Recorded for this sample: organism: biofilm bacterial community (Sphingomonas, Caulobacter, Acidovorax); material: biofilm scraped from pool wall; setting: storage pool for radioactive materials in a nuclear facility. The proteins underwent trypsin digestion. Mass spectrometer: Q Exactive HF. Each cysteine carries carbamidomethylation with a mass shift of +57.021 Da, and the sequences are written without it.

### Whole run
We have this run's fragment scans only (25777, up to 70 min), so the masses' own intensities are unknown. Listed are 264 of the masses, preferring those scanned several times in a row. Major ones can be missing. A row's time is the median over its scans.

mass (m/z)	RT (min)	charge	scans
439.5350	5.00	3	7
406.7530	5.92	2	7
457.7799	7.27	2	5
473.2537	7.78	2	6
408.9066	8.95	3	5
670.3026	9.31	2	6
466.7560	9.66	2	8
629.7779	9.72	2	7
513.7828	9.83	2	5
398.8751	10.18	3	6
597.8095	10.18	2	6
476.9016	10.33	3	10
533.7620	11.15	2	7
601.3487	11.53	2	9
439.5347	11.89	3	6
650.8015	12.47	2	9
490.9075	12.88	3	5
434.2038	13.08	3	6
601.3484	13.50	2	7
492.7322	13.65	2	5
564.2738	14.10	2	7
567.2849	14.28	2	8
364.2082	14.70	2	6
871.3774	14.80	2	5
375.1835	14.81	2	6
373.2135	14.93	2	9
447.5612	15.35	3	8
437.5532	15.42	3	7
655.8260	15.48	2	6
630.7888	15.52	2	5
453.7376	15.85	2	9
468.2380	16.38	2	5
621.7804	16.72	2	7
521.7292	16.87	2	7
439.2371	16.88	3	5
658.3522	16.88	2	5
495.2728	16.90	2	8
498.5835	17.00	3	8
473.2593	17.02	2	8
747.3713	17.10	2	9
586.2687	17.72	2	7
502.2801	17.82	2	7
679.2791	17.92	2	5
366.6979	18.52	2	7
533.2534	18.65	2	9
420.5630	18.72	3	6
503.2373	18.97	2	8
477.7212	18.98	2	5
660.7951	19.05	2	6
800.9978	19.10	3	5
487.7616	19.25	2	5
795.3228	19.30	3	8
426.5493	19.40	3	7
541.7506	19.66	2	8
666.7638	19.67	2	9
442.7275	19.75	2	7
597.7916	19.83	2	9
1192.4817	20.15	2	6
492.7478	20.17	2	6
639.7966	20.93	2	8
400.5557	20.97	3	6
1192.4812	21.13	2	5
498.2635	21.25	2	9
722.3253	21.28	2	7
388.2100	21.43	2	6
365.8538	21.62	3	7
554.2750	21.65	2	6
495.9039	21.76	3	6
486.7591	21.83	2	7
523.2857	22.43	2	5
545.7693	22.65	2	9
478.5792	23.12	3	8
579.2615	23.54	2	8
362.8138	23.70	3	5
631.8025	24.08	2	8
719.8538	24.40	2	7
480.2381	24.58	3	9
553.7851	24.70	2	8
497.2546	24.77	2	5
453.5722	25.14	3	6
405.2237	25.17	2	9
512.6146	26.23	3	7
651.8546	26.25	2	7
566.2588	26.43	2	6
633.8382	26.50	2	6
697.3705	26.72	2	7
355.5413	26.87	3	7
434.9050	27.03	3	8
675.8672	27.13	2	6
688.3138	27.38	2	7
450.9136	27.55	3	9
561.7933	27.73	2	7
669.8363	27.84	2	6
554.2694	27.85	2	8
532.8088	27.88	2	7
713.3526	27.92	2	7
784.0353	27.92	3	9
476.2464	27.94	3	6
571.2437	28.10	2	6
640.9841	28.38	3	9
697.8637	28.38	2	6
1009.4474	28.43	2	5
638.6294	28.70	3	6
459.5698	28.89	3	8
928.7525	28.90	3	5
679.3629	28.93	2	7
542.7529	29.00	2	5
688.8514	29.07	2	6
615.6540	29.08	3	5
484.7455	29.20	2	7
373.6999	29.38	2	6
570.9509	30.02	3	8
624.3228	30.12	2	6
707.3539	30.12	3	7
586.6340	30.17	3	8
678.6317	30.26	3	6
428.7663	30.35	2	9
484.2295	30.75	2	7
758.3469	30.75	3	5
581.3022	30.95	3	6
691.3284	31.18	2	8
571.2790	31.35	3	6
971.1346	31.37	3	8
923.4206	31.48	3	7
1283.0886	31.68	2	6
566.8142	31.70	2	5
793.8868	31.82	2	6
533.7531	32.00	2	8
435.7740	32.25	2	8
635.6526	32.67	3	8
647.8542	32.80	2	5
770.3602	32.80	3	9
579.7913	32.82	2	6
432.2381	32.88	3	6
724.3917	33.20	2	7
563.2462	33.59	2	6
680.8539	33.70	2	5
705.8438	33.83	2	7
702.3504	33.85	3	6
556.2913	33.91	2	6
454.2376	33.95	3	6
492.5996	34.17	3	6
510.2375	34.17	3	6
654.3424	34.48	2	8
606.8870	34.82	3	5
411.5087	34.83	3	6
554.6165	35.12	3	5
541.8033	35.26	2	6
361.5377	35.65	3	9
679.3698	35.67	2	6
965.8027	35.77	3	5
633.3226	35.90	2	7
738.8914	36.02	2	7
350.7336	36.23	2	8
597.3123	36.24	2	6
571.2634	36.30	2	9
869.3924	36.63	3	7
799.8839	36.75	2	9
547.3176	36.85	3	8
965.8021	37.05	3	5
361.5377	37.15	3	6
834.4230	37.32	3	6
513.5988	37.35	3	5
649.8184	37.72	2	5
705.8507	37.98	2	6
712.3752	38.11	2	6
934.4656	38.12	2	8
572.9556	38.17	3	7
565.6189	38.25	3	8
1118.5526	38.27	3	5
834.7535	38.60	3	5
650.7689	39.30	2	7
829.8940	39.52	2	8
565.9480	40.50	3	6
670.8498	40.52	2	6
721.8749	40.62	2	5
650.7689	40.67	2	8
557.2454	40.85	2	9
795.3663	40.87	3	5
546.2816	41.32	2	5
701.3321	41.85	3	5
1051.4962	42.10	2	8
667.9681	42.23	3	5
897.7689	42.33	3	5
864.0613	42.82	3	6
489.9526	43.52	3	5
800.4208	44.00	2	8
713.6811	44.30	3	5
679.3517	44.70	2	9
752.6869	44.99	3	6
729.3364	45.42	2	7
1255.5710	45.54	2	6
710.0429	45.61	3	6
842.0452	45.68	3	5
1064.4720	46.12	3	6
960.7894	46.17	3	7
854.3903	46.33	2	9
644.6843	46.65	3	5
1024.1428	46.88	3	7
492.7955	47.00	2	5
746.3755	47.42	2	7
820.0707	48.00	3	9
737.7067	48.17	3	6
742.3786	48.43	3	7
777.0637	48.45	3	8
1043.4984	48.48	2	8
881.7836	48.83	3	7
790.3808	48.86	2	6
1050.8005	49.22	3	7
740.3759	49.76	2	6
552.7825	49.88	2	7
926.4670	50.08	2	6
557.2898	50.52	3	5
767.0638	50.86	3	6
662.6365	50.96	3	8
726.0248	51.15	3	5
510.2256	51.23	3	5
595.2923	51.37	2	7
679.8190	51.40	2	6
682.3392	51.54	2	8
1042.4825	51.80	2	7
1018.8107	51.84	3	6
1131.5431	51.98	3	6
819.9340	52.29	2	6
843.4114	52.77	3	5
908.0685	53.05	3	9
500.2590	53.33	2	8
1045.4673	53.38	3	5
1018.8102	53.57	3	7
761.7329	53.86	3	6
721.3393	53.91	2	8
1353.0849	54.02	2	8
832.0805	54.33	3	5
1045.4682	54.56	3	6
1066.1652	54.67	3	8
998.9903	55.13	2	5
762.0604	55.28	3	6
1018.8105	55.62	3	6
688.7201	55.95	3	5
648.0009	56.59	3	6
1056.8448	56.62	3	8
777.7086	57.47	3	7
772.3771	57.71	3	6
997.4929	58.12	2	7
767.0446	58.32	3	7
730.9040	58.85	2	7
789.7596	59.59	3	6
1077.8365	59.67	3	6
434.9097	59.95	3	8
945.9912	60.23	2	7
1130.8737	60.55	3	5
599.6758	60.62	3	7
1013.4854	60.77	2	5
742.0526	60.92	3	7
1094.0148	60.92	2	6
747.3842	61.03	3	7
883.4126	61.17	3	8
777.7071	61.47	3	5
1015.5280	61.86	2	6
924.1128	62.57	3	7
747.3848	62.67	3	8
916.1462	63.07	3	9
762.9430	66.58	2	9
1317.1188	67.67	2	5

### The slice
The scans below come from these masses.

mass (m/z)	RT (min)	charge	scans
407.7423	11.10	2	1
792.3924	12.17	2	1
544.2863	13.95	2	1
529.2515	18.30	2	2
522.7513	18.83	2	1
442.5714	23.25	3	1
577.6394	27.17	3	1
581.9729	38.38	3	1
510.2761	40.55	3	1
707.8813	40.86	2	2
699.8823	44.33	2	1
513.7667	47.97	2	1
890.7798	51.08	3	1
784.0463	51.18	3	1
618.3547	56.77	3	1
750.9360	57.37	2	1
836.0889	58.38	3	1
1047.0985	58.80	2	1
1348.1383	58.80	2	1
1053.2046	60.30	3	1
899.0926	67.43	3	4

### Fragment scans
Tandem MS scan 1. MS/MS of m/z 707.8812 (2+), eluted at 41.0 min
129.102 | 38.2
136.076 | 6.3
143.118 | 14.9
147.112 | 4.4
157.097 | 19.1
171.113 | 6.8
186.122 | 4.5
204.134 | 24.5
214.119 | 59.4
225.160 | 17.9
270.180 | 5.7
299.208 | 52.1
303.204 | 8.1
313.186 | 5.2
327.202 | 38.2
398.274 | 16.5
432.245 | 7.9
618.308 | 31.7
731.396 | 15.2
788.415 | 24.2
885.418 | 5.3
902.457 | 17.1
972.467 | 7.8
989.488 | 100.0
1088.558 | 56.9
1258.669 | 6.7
Sequences that fit:
1) GVGLVSNGLGEEVGK, probability 0.99
Matched peaks:
147.112,y1 +K
204.134,y2 +G
303.204,y3 +V
432.245,y4 +E
618.308,y6 +GE
731.396,y7 +L
788.415,y8 +G
902.457,y9 +N
989.488,y10 +S
1088.558,y11 +V
1258.669,y13 +GL
157.097,b2 +GV
214.119,b3 +G
327.202,b4 +L
972.467,y10-NH3
129.102,a2
186.122,a3
299.208,a4
143.118,internal GL-CO
171.113,internal GL
270.180,internal VGL

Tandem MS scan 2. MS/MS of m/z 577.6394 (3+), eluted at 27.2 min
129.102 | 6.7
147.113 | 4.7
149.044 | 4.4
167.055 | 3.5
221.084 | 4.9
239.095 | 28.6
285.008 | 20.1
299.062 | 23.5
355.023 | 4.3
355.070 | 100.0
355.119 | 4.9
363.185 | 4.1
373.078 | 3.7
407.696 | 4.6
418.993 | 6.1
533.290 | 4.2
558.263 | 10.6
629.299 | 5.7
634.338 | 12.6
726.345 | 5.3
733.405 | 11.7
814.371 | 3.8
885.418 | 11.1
Sequences that fit:
1) RETGGGAQGALVTAVSEK, probability 0.99
Matched peaks:
147.113,y1 +K
363.185,y3 +SE
533.290,y5 +AV
634.338,y6 +T
733.405,y7 +V
558.263,b6
629.299,b7 +A
814.371,b9 +QG
407.696,b9^2+
885.418,b10 +A
129.102,y1-H2O

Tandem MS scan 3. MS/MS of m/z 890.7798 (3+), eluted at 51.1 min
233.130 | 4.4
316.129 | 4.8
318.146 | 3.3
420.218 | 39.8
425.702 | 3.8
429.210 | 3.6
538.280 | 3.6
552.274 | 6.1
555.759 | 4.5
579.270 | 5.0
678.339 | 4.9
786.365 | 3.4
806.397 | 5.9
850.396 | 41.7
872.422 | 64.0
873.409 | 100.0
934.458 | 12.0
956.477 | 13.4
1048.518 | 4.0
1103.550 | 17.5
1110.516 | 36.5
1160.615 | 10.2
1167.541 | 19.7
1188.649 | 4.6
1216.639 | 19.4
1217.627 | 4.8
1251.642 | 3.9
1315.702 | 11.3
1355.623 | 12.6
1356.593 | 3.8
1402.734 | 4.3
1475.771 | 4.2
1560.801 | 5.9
Sequences that fit:
1) GLGSNERLEFIVSTGPYPSESAMTK, probability 0.90
Matched peaks:
850.396,y8
425.702,y8^2+
1110.516,y10 +PY
555.759,y10^2+
1167.541,y11 +G
1355.623,y13 +ST
429.210,b5
956.477,b9
1103.550,b10 +F
552.274,b10^2+
1216.639,b11 +I
1315.702,b12 +V
1402.734,b13 +S
1560.801,b15 +TG
1048.518,y19-NH3^2+
318.146,internal GPY

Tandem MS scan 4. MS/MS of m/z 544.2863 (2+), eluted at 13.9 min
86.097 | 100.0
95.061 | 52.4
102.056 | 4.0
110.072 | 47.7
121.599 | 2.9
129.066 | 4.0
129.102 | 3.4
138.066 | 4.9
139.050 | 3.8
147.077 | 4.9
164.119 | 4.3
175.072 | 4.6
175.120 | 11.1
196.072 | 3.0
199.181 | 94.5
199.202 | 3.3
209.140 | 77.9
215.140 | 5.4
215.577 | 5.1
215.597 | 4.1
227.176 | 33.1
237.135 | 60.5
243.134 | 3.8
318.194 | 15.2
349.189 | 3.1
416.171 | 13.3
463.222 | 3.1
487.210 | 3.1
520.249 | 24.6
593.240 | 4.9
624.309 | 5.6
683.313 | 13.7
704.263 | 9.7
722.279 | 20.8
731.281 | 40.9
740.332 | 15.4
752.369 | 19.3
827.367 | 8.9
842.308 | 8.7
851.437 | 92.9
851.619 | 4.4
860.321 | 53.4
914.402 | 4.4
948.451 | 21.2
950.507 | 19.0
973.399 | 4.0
Sequences that fit:
1) HVVQSSFAGR, probability 0.99
Matched peaks:
175.120,y1 +R
624.309,y6
752.369,y7 +Q
851.437,y8 +V
950.507,y9 +V
237.135,b2 +HV
520.249,y5-NH3
318.194,b3-H2O
209.140,a2
110.072,immonium H

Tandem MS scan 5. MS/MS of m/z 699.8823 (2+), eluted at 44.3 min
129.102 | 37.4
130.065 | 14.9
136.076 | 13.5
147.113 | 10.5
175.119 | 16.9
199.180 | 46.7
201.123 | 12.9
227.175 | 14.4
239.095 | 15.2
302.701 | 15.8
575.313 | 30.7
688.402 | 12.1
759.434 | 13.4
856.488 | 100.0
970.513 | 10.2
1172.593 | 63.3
Sequences that fit:
1) LLSDNPALEASIR, probability 0.99
Matched peaks:
175.119,y1 +R
575.313,y5
688.402,y6 +L
759.434,y7 +A
856.488,y8 +P
1172.593,y11 +SDN
227.175,b2 +LL
199.180,a2
201.123,internal LS

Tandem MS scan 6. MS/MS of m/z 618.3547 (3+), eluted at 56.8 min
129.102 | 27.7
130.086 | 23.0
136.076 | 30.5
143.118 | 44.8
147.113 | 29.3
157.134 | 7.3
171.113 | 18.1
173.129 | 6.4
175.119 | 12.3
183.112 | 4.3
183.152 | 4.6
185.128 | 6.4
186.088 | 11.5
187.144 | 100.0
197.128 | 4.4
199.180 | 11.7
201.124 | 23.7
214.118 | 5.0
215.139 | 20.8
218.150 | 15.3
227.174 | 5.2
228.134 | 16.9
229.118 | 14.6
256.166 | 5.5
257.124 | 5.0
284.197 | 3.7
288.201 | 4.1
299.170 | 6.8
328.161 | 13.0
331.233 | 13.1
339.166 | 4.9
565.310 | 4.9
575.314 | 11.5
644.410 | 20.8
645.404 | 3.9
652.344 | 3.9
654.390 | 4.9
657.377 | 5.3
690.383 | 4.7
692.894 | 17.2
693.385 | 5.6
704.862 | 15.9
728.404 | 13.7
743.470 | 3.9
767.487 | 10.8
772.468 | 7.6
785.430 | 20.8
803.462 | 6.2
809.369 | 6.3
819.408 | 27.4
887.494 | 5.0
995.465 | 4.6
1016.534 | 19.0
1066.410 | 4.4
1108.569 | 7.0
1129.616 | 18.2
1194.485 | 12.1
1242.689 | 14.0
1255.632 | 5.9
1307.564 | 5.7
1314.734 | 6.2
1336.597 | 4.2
Sequences that fit:
1) GLLNAAALIEDGRLDAIK, probability 0.99
Matched peaks:
147.113,y1 +K
331.233,y3 +AI
772.468,y7
887.494,y8 +D
1016.534,y9 +E
1129.616,y10 +I
565.310,y10^2+
1242.689,y11 +L
657.377,y12^2+ +A
692.894,y13^2+ +A
728.404,y14^2+ +A
785.430,y15^2+ +N
171.113,b2 +GL
284.197,b3 +L
129.102,y1-H2O
130.086,y1-NH3
143.118,a2
214.118,internal AAA
256.166,internal AAL
257.124,internal NAA
299.170,internal LNA
328.161,internal NAAA

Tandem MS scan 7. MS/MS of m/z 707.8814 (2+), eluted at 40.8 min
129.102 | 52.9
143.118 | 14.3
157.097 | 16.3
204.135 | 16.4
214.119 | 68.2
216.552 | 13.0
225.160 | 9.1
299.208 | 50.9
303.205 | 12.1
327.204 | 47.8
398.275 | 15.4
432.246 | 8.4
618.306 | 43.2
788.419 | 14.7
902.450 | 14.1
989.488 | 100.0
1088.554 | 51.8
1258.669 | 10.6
Same precursor as scan 1 and at about the same time. The peaks in common include scan 1's y3, y4, y6, y8, y9, y10, y11 and y13.
Sequences that fit:
1) GVGLVSNGLGEEVGK, probability 0.99
Matched peaks:
204.135,y2 +GK
303.205,y3 +V
432.246,y4 +E
618.306,y6 +GE
788.419,y8 +GL
902.450,y9 +N
989.488,y10 +S
1088.554,y11 +V
1258.669,y13 +GL
157.097,b2 +GV
214.119,b3 +G
327.204,b4 +L
129.102,a2
299.208,a4

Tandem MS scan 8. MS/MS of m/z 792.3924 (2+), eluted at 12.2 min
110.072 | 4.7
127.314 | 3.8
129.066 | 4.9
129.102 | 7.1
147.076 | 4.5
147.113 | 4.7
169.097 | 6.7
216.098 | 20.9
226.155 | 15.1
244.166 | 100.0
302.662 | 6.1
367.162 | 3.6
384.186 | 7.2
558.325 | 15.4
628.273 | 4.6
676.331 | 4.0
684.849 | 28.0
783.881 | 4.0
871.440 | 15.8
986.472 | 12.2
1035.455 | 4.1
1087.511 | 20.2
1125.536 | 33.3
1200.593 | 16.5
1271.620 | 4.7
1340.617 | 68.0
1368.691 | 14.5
Sequences that fit:
1) TNPALTDQNNRDPK, probability 0.99
Matched peaks:
147.113,y1 +K
244.166,y2 +P
871.440,y7
986.472,y8 +D
1087.511,y9 +T
1200.593,y10 +L
1271.620,y11 +A
1368.691,y12 +P
684.849,y12^2+
216.098,b2 +TN
384.186,b4 +PA
1340.617,b12
129.102,y1-H2O
226.155,y2-H2O
676.331,y12-NH3^2+
367.162,b4-NH3
783.881,p-NH3^2+
169.097,internal PA

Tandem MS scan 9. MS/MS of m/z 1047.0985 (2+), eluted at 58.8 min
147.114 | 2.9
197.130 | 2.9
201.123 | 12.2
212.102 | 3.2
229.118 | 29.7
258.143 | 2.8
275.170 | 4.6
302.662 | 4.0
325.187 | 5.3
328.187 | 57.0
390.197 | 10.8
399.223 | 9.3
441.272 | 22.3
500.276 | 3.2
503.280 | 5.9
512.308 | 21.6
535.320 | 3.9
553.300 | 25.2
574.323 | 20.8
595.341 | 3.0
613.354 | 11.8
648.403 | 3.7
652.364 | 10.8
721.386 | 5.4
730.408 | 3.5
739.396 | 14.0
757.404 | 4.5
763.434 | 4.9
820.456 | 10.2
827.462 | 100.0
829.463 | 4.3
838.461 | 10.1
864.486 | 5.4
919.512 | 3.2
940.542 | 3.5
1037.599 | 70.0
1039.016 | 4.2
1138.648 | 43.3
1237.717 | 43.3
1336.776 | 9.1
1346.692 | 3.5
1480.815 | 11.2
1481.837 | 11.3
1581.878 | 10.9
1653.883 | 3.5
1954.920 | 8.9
Sequences that fit:
1) DIVIATGSVVTPLPGVAIDQK, probability 0.99
Matched peaks:
147.114,y1 +K
275.170,y2 +Q
390.197,y3 +D
503.280,y4 +I
574.323,y5 +A
730.408,y7 +GV
827.462,y8 +P
940.542,y9 +L
1037.599,y10 +P
1138.648,y11 +T
1237.717,y12 +V
1336.776,y13 +V
1480.815,y15 +GS
1581.878,y16 +T
229.118,b2 +DI
328.187,b3 +V
441.272,b4 +I
512.308,b5 +A
613.354,b6 +T
757.404,b8 +GS
258.143,y2-NH3
595.341,b6-H2O
652.364,b7-H2O
739.396,b8-H2O
838.461,b9-H2O
201.123,a2
325.187,internal PGVA
399.223,internal VAID
535.320,internal PLPGVA
553.300,internal PGVAID

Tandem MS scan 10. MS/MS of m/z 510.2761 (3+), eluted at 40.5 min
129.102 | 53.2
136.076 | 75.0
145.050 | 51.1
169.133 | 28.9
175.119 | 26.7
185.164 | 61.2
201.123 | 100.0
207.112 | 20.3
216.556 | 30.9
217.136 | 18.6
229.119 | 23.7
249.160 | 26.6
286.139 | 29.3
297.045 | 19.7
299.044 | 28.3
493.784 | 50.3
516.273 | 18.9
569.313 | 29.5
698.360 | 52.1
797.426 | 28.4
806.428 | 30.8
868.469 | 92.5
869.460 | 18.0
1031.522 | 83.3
Sequences that fit:
1) VEGVIYAVESHGIR, probability 0.99
Matched peaks:
175.119,y1 +R
569.313,y5
698.360,y6 +E
797.426,y7 +V
868.469,y8 +A
1031.522,y9 +Y
516.273,y9^2+
229.119,b2 +VE
286.139,b3 +G
201.123,a2
136.076,immonium Y

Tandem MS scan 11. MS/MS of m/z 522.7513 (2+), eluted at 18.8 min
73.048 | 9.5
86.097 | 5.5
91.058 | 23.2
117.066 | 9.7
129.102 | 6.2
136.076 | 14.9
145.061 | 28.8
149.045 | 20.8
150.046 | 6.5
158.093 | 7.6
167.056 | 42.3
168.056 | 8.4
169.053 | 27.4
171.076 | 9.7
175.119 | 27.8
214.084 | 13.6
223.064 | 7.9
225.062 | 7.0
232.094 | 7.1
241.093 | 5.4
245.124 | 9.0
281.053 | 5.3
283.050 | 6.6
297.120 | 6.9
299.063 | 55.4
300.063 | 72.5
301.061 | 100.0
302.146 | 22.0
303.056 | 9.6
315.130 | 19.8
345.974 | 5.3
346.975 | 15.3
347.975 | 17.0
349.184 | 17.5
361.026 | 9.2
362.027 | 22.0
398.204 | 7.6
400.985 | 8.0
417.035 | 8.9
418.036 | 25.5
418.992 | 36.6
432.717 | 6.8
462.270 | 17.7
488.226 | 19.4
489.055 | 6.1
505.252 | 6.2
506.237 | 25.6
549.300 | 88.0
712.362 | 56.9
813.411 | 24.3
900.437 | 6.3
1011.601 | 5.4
Sequences that fit:
1) SGSTYSLSSR, probability 0.99
Matched peaks:
175.119,y1 +R
349.184,y3 +SS
462.270,y4 +L
549.300,y5 +S
712.362,y6 +Y
813.411,y7 +T
900.437,y8 +S
145.061,b2 +SG
232.094,b3 +S
158.093,y1-NH3
245.124,y2-NH3
398.204,y7-H2O^2+
214.084,b3-H2O
315.130,b4-H2O
117.066,a2
86.097,immonium L/I
136.076,immonium Y

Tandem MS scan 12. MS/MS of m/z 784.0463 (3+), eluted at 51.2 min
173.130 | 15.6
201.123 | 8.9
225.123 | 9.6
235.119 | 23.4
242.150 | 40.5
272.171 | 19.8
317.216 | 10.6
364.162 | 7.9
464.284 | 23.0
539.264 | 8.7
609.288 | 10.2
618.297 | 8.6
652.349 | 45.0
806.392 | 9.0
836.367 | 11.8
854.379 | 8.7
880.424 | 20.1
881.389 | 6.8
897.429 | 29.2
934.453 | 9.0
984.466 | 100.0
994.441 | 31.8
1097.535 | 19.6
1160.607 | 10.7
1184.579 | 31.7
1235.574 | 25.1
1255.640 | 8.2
Sequences that fit:
1) LQPHEFQGGTASISNMGMFGIK, probability 0.90
Matched peaks:
317.216,y3 +GIK
464.284,y4 +F
652.349,y6 +GM
897.429,y8 +NM
984.466,y9 +S
1097.535,y10 +I
1184.579,y11 +S
1255.640,y12 +A
242.150,b2 +LQ
880.424,b7
225.123,b2-NH3
539.264,b10-H2O^2+
1235.574,b12-H2O
618.297,b12-H2O^2+
173.130,internal SI-CO
201.123,internal SI
235.119,internal PH
364.162,internal PHE

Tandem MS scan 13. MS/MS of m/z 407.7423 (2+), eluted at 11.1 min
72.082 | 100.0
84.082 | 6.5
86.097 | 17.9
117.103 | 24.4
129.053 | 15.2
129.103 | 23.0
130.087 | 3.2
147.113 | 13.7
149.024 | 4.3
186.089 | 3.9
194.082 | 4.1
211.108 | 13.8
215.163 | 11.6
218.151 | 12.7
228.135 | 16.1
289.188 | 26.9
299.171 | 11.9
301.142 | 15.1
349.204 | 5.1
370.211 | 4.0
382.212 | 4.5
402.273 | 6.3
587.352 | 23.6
Sequences that fit:
1) VQNAIAAK, probability 0.95
Matched peaks:
147.113,y1 +K
218.151,y2 +A
289.188,y3 +A
402.273,y4 +I
587.352,y6 +NA
228.135,b2 +VQ
129.103,y1-H2O
130.087,y1-NH3
211.108,b2-NH3
186.089,internal NA
299.171,internal NAI
370.211,internal NAIA
72.082,immonium V
84.082,immonium K-NH3
86.097,immonium L/I

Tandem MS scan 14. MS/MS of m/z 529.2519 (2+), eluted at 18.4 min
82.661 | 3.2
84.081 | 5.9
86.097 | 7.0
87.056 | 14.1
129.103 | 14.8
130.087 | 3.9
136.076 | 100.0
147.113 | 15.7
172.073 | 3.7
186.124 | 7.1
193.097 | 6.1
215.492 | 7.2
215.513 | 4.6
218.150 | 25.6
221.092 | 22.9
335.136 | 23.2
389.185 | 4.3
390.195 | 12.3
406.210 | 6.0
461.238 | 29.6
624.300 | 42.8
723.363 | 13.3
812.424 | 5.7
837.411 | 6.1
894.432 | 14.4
Sequences that fit:
1) YGNVYAGDAK, probability 0.99
Matched peaks:
147.113,y1 +K
218.150,y2 +A
390.195,y4 +GD
461.238,y5 +A
624.300,y6 +Y
723.363,y7 +V
837.411,y8 +N
894.432,y9 +G
221.092,b2 +YG
335.136,b3 +N
129.103,y1-H2O
130.087,y1-NH3
193.097,a2
172.073,internal GN
84.081,immonium K-NH3
87.056,immonium N
136.076,immonium Y

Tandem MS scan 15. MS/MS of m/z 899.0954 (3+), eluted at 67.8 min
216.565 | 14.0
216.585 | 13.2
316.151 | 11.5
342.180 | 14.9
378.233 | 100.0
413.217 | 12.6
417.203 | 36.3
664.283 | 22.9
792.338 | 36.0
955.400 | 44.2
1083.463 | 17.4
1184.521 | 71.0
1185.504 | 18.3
Sequences that fit:
1) SDITPEAASILDNAITQYQSCGNAR, probability 0.90
Matched peaks:
664.283,y6
792.338,y7 +Q
955.400,y8 +Y
1083.463,y9 +Q
1184.521,y10 +T
316.151,b3 +SDI
417.203,b4 +T

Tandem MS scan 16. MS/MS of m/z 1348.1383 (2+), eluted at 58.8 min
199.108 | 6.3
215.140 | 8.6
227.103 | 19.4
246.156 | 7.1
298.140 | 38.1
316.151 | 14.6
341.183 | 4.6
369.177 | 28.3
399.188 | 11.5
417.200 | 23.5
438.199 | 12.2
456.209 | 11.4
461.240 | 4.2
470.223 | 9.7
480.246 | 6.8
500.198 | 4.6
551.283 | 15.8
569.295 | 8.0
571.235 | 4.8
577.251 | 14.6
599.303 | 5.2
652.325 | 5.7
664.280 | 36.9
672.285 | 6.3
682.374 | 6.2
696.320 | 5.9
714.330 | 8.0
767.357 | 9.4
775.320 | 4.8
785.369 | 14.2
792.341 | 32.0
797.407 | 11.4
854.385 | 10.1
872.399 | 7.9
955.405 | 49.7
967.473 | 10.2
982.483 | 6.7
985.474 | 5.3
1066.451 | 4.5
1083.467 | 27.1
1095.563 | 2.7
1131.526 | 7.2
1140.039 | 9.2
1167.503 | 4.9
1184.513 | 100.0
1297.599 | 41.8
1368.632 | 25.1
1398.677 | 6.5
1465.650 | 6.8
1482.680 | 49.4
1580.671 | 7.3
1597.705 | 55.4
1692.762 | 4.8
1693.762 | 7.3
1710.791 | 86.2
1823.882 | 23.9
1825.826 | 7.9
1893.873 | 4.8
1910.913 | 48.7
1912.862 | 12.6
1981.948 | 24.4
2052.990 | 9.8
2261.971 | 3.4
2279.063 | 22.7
The same neutral mass as scan 15, in a different charge state, but 9 min earlier. Recurring here: that scan's b3, b4, y6, y7, y8, y9 and y10.
Sequences that fit:
1) SDITPEAASILDNAITQYQSCGNAR, probability 0.99
Matched peaks:
246.156,y2 +AR
577.251,y5 +CGN
664.280,y6 +S
792.341,y7 +Q
955.405,y8 +Y
1083.467,y9 +Q
1184.513,y10 +T
1297.599,y11 +I
1368.632,y12 +A
1482.680,y13 +N
1597.705,y14 +D
1710.791,y15 +L
1823.882,y16 +I
1910.913,y17 +S
1981.948,y18 +A
2052.990,y19 +A
1140.039,y21^2+ +PE
316.151,b3 +SDI
417.200,b4 +T
714.330,b7 +PEA
785.369,b8 +A
872.399,b9 +S
985.474,b10 +I
1398.677,b14
2279.063,b21
775.320,y7-NH3
1066.451,y9-NH3
1167.503,y10-NH3
1465.650,y13-NH3
1580.671,y14-NH3
1692.762,y15-H2O
1693.762,y15-NH3
1893.873,y17-NH3
982.483,y18-H2O^2+
1131.526,y21-NH3^2+
298.140,b3-H2O
399.188,b4-H2O
696.320,b7-H2O
767.357,b8-H2O
854.385,b9-H2O
967.473,b10-H2O
199.108,internal TP
215.140,internal IT
227.103,internal PE
369.177,internal PEAA
456.209,internal PEAAS
569.295,internal PEAASI

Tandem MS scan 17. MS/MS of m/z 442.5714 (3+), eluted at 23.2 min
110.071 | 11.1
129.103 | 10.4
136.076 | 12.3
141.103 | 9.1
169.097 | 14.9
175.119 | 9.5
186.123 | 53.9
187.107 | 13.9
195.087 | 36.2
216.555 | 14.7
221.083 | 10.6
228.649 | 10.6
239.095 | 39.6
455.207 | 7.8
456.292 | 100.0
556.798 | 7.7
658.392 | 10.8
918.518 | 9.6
Sequences that fit:
1) NVGHLM(ox)TTPALR, probability 0.70
2) NVGHLM(ox)TTPAIR, probability 0.20
The sequence fits with Ile and with Leu.
Matched peaks for the leading candidate:
175.119,y1 +R
456.292,y4 +PAL
228.649,y4^2+
658.392,y6 +TT
918.518,y8 +LM(ox)
556.798,y10^2+ +GH
186.123,a2
141.103,internal PA-CO
169.097,internal PA
195.087,internal GH
455.207,internal GHLM(ox)
110.071,immonium H

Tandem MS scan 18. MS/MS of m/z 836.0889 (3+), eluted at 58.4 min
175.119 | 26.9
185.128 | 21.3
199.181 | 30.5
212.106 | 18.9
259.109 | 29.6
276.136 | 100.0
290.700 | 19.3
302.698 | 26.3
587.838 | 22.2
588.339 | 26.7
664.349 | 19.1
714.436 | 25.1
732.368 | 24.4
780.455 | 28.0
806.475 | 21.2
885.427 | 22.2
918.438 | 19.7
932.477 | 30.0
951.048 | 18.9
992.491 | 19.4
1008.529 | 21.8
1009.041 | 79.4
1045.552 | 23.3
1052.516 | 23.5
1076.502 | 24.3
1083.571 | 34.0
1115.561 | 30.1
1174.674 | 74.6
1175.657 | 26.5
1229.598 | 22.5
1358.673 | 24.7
Sequences that fit:
1) FQFVTLAGFHQLNYGM(ox)FELAR via the M+1 peak, probability 0.85
2) another sequence or form, probability 0.15
Matched peaks:
175.119,y1 +R
1229.598,y10
885.427,y15^2+
992.491,y17^2+ +TL
1115.561,y19^2+ +FV
276.136,b2 +FQ
1052.516,y9-CH4SO
259.109,b2-NH3

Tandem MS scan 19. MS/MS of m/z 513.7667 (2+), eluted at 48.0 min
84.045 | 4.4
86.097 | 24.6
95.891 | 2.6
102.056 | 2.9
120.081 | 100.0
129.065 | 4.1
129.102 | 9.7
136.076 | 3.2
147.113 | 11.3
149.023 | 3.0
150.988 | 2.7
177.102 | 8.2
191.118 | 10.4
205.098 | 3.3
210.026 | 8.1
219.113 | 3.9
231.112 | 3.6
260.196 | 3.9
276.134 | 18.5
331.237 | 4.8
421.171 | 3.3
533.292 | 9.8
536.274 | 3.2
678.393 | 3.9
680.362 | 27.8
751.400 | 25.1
Sequences that fit:
1) AGFAFSDALK, probability 0.99
Matched peaks:
147.113,y1 +K
260.196,y2 +L
331.237,y3 +A
533.292,y5 +SD
680.362,y6 +F
751.400,y7 +A
129.065,b2 +AG
276.134,b3 +F
129.102,y1-H2O
177.102,internal GF-CO
191.118,internal FA-CO
205.098,internal GF
219.113,internal FA
421.171,internal AFSD
86.097,immonium L/I
120.081,immonium F

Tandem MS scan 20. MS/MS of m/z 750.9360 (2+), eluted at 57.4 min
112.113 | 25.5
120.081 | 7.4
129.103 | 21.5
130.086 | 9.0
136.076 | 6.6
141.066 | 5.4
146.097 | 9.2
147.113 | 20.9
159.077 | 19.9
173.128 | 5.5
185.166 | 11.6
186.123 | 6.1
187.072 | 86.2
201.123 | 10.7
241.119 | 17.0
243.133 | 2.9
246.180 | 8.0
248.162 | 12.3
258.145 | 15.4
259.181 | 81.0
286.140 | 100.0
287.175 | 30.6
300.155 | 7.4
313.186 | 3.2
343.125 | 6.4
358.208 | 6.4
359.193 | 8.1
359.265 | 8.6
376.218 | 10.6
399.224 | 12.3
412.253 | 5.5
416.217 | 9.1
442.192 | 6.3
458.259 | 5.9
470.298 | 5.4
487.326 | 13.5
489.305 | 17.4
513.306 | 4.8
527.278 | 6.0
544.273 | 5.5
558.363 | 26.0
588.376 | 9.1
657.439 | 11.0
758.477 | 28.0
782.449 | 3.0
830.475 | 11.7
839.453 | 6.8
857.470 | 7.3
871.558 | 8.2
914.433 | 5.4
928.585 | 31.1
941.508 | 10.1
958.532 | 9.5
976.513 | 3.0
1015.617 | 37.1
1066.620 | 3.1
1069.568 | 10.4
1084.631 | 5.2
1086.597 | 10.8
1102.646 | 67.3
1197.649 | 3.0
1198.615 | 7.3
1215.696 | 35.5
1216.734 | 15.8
Sequences that fit:
1) DAVLSSGLTVAQLVK, probability 0.99
Matched peaks:
147.113,y1 +K
246.180,y2 +V
359.265,y3 +L
487.326,y4 +Q
558.363,y5 +A
758.477,y7 +TV
871.558,y8 +L
928.585,y9 +G
1015.617,y10 +S
1102.646,y11 +S
187.072,b2 +DA
286.140,b3 +V
399.224,b4 +L
129.103,y1-H2O
130.086,y1-NH3
470.298,y4-NH3
1084.631,y11-H2O
159.077,a2
258.145,a3
173.128,internal LS-CO
201.123,internal LS
313.186,internal AQL
359.193,internal SGLT
412.253,internal VAQL

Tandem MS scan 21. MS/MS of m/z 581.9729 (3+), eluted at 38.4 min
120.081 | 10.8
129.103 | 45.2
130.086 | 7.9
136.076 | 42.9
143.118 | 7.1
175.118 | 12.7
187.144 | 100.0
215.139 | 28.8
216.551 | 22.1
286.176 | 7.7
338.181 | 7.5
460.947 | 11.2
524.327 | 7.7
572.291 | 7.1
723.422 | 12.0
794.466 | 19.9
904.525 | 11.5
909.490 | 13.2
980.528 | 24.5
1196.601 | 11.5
Sequences that fit:
1) TIAVYSEADAQALHVR, probability 0.99
Matched peaks:
175.118,y1 +R
524.327,y4 +LHV
723.422,y6 +QA
794.466,y7 +A
909.490,y8 +D
980.528,y9 +A
1196.601,y11 +SE
215.139,b2 +TI
286.176,b3 +A
187.144,a2
136.076,immonium Y

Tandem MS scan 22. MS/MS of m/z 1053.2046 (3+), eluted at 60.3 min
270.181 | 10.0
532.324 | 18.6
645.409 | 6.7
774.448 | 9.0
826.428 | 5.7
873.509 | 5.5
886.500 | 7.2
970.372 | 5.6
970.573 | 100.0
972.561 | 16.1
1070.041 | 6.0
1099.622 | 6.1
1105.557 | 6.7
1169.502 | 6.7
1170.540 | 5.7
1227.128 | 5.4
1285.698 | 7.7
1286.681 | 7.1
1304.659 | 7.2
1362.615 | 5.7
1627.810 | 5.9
Sequences that fit:
1) GLVYDGVLEAPKGETPEDWEPVELPLFR via the M+2 peak, probability 0.90
Matched peaks:
532.324,y4
645.409,y5 +L
774.448,y6 +E
873.509,y7 +V
970.573,y8 +P
1099.622,y9 +E
1285.698,y10 +W
1070.041,y18^2+
1105.557,y19^2+ +A
1304.659,y23^2+
270.181,b3 +GLV

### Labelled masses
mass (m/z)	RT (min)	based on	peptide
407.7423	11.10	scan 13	VQNAIAAK
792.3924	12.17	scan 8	TNPALTDQNNRDPK
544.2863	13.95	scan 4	HVVQSSFAGR
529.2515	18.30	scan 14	YGNVYAGDAK
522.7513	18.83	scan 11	SGSTYSLSSR
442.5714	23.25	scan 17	NVGHLM(ox)TTPALR (I or L uncertain)
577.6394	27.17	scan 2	RETGGGAQGALVTAVSEK
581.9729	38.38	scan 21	TIAVYSEADAQALHVR
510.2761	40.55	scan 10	VEGVIYAVESHGIR
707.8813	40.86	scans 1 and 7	GVGLVSNGLGEEVGK
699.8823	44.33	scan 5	LLSDNPALEASIR
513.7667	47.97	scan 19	AGFAFSDALK
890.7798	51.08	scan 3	GLGSNERLEFIVSTGPYPSESAMTK
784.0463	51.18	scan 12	LQPHEFQGGTASISNMGMFGIK
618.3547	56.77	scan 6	GLLNAAALIEDGRLDAIK
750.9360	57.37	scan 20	DAVLSSGLTVAQLVK
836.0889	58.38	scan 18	FQFVTLAGFHQLNYGM(ox)FELAR via the M+1 peak
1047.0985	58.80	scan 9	DIVIATGSVVTPLPGVAIDQK
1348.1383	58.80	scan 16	SDITPEAASILDNAITQYQSCGNAR
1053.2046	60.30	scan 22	GLVYDGVLEAPKGETPEDWEPVELPLFR via the M+2 peak
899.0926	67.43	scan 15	SDITPEAASILDNAITQYQSCGNAR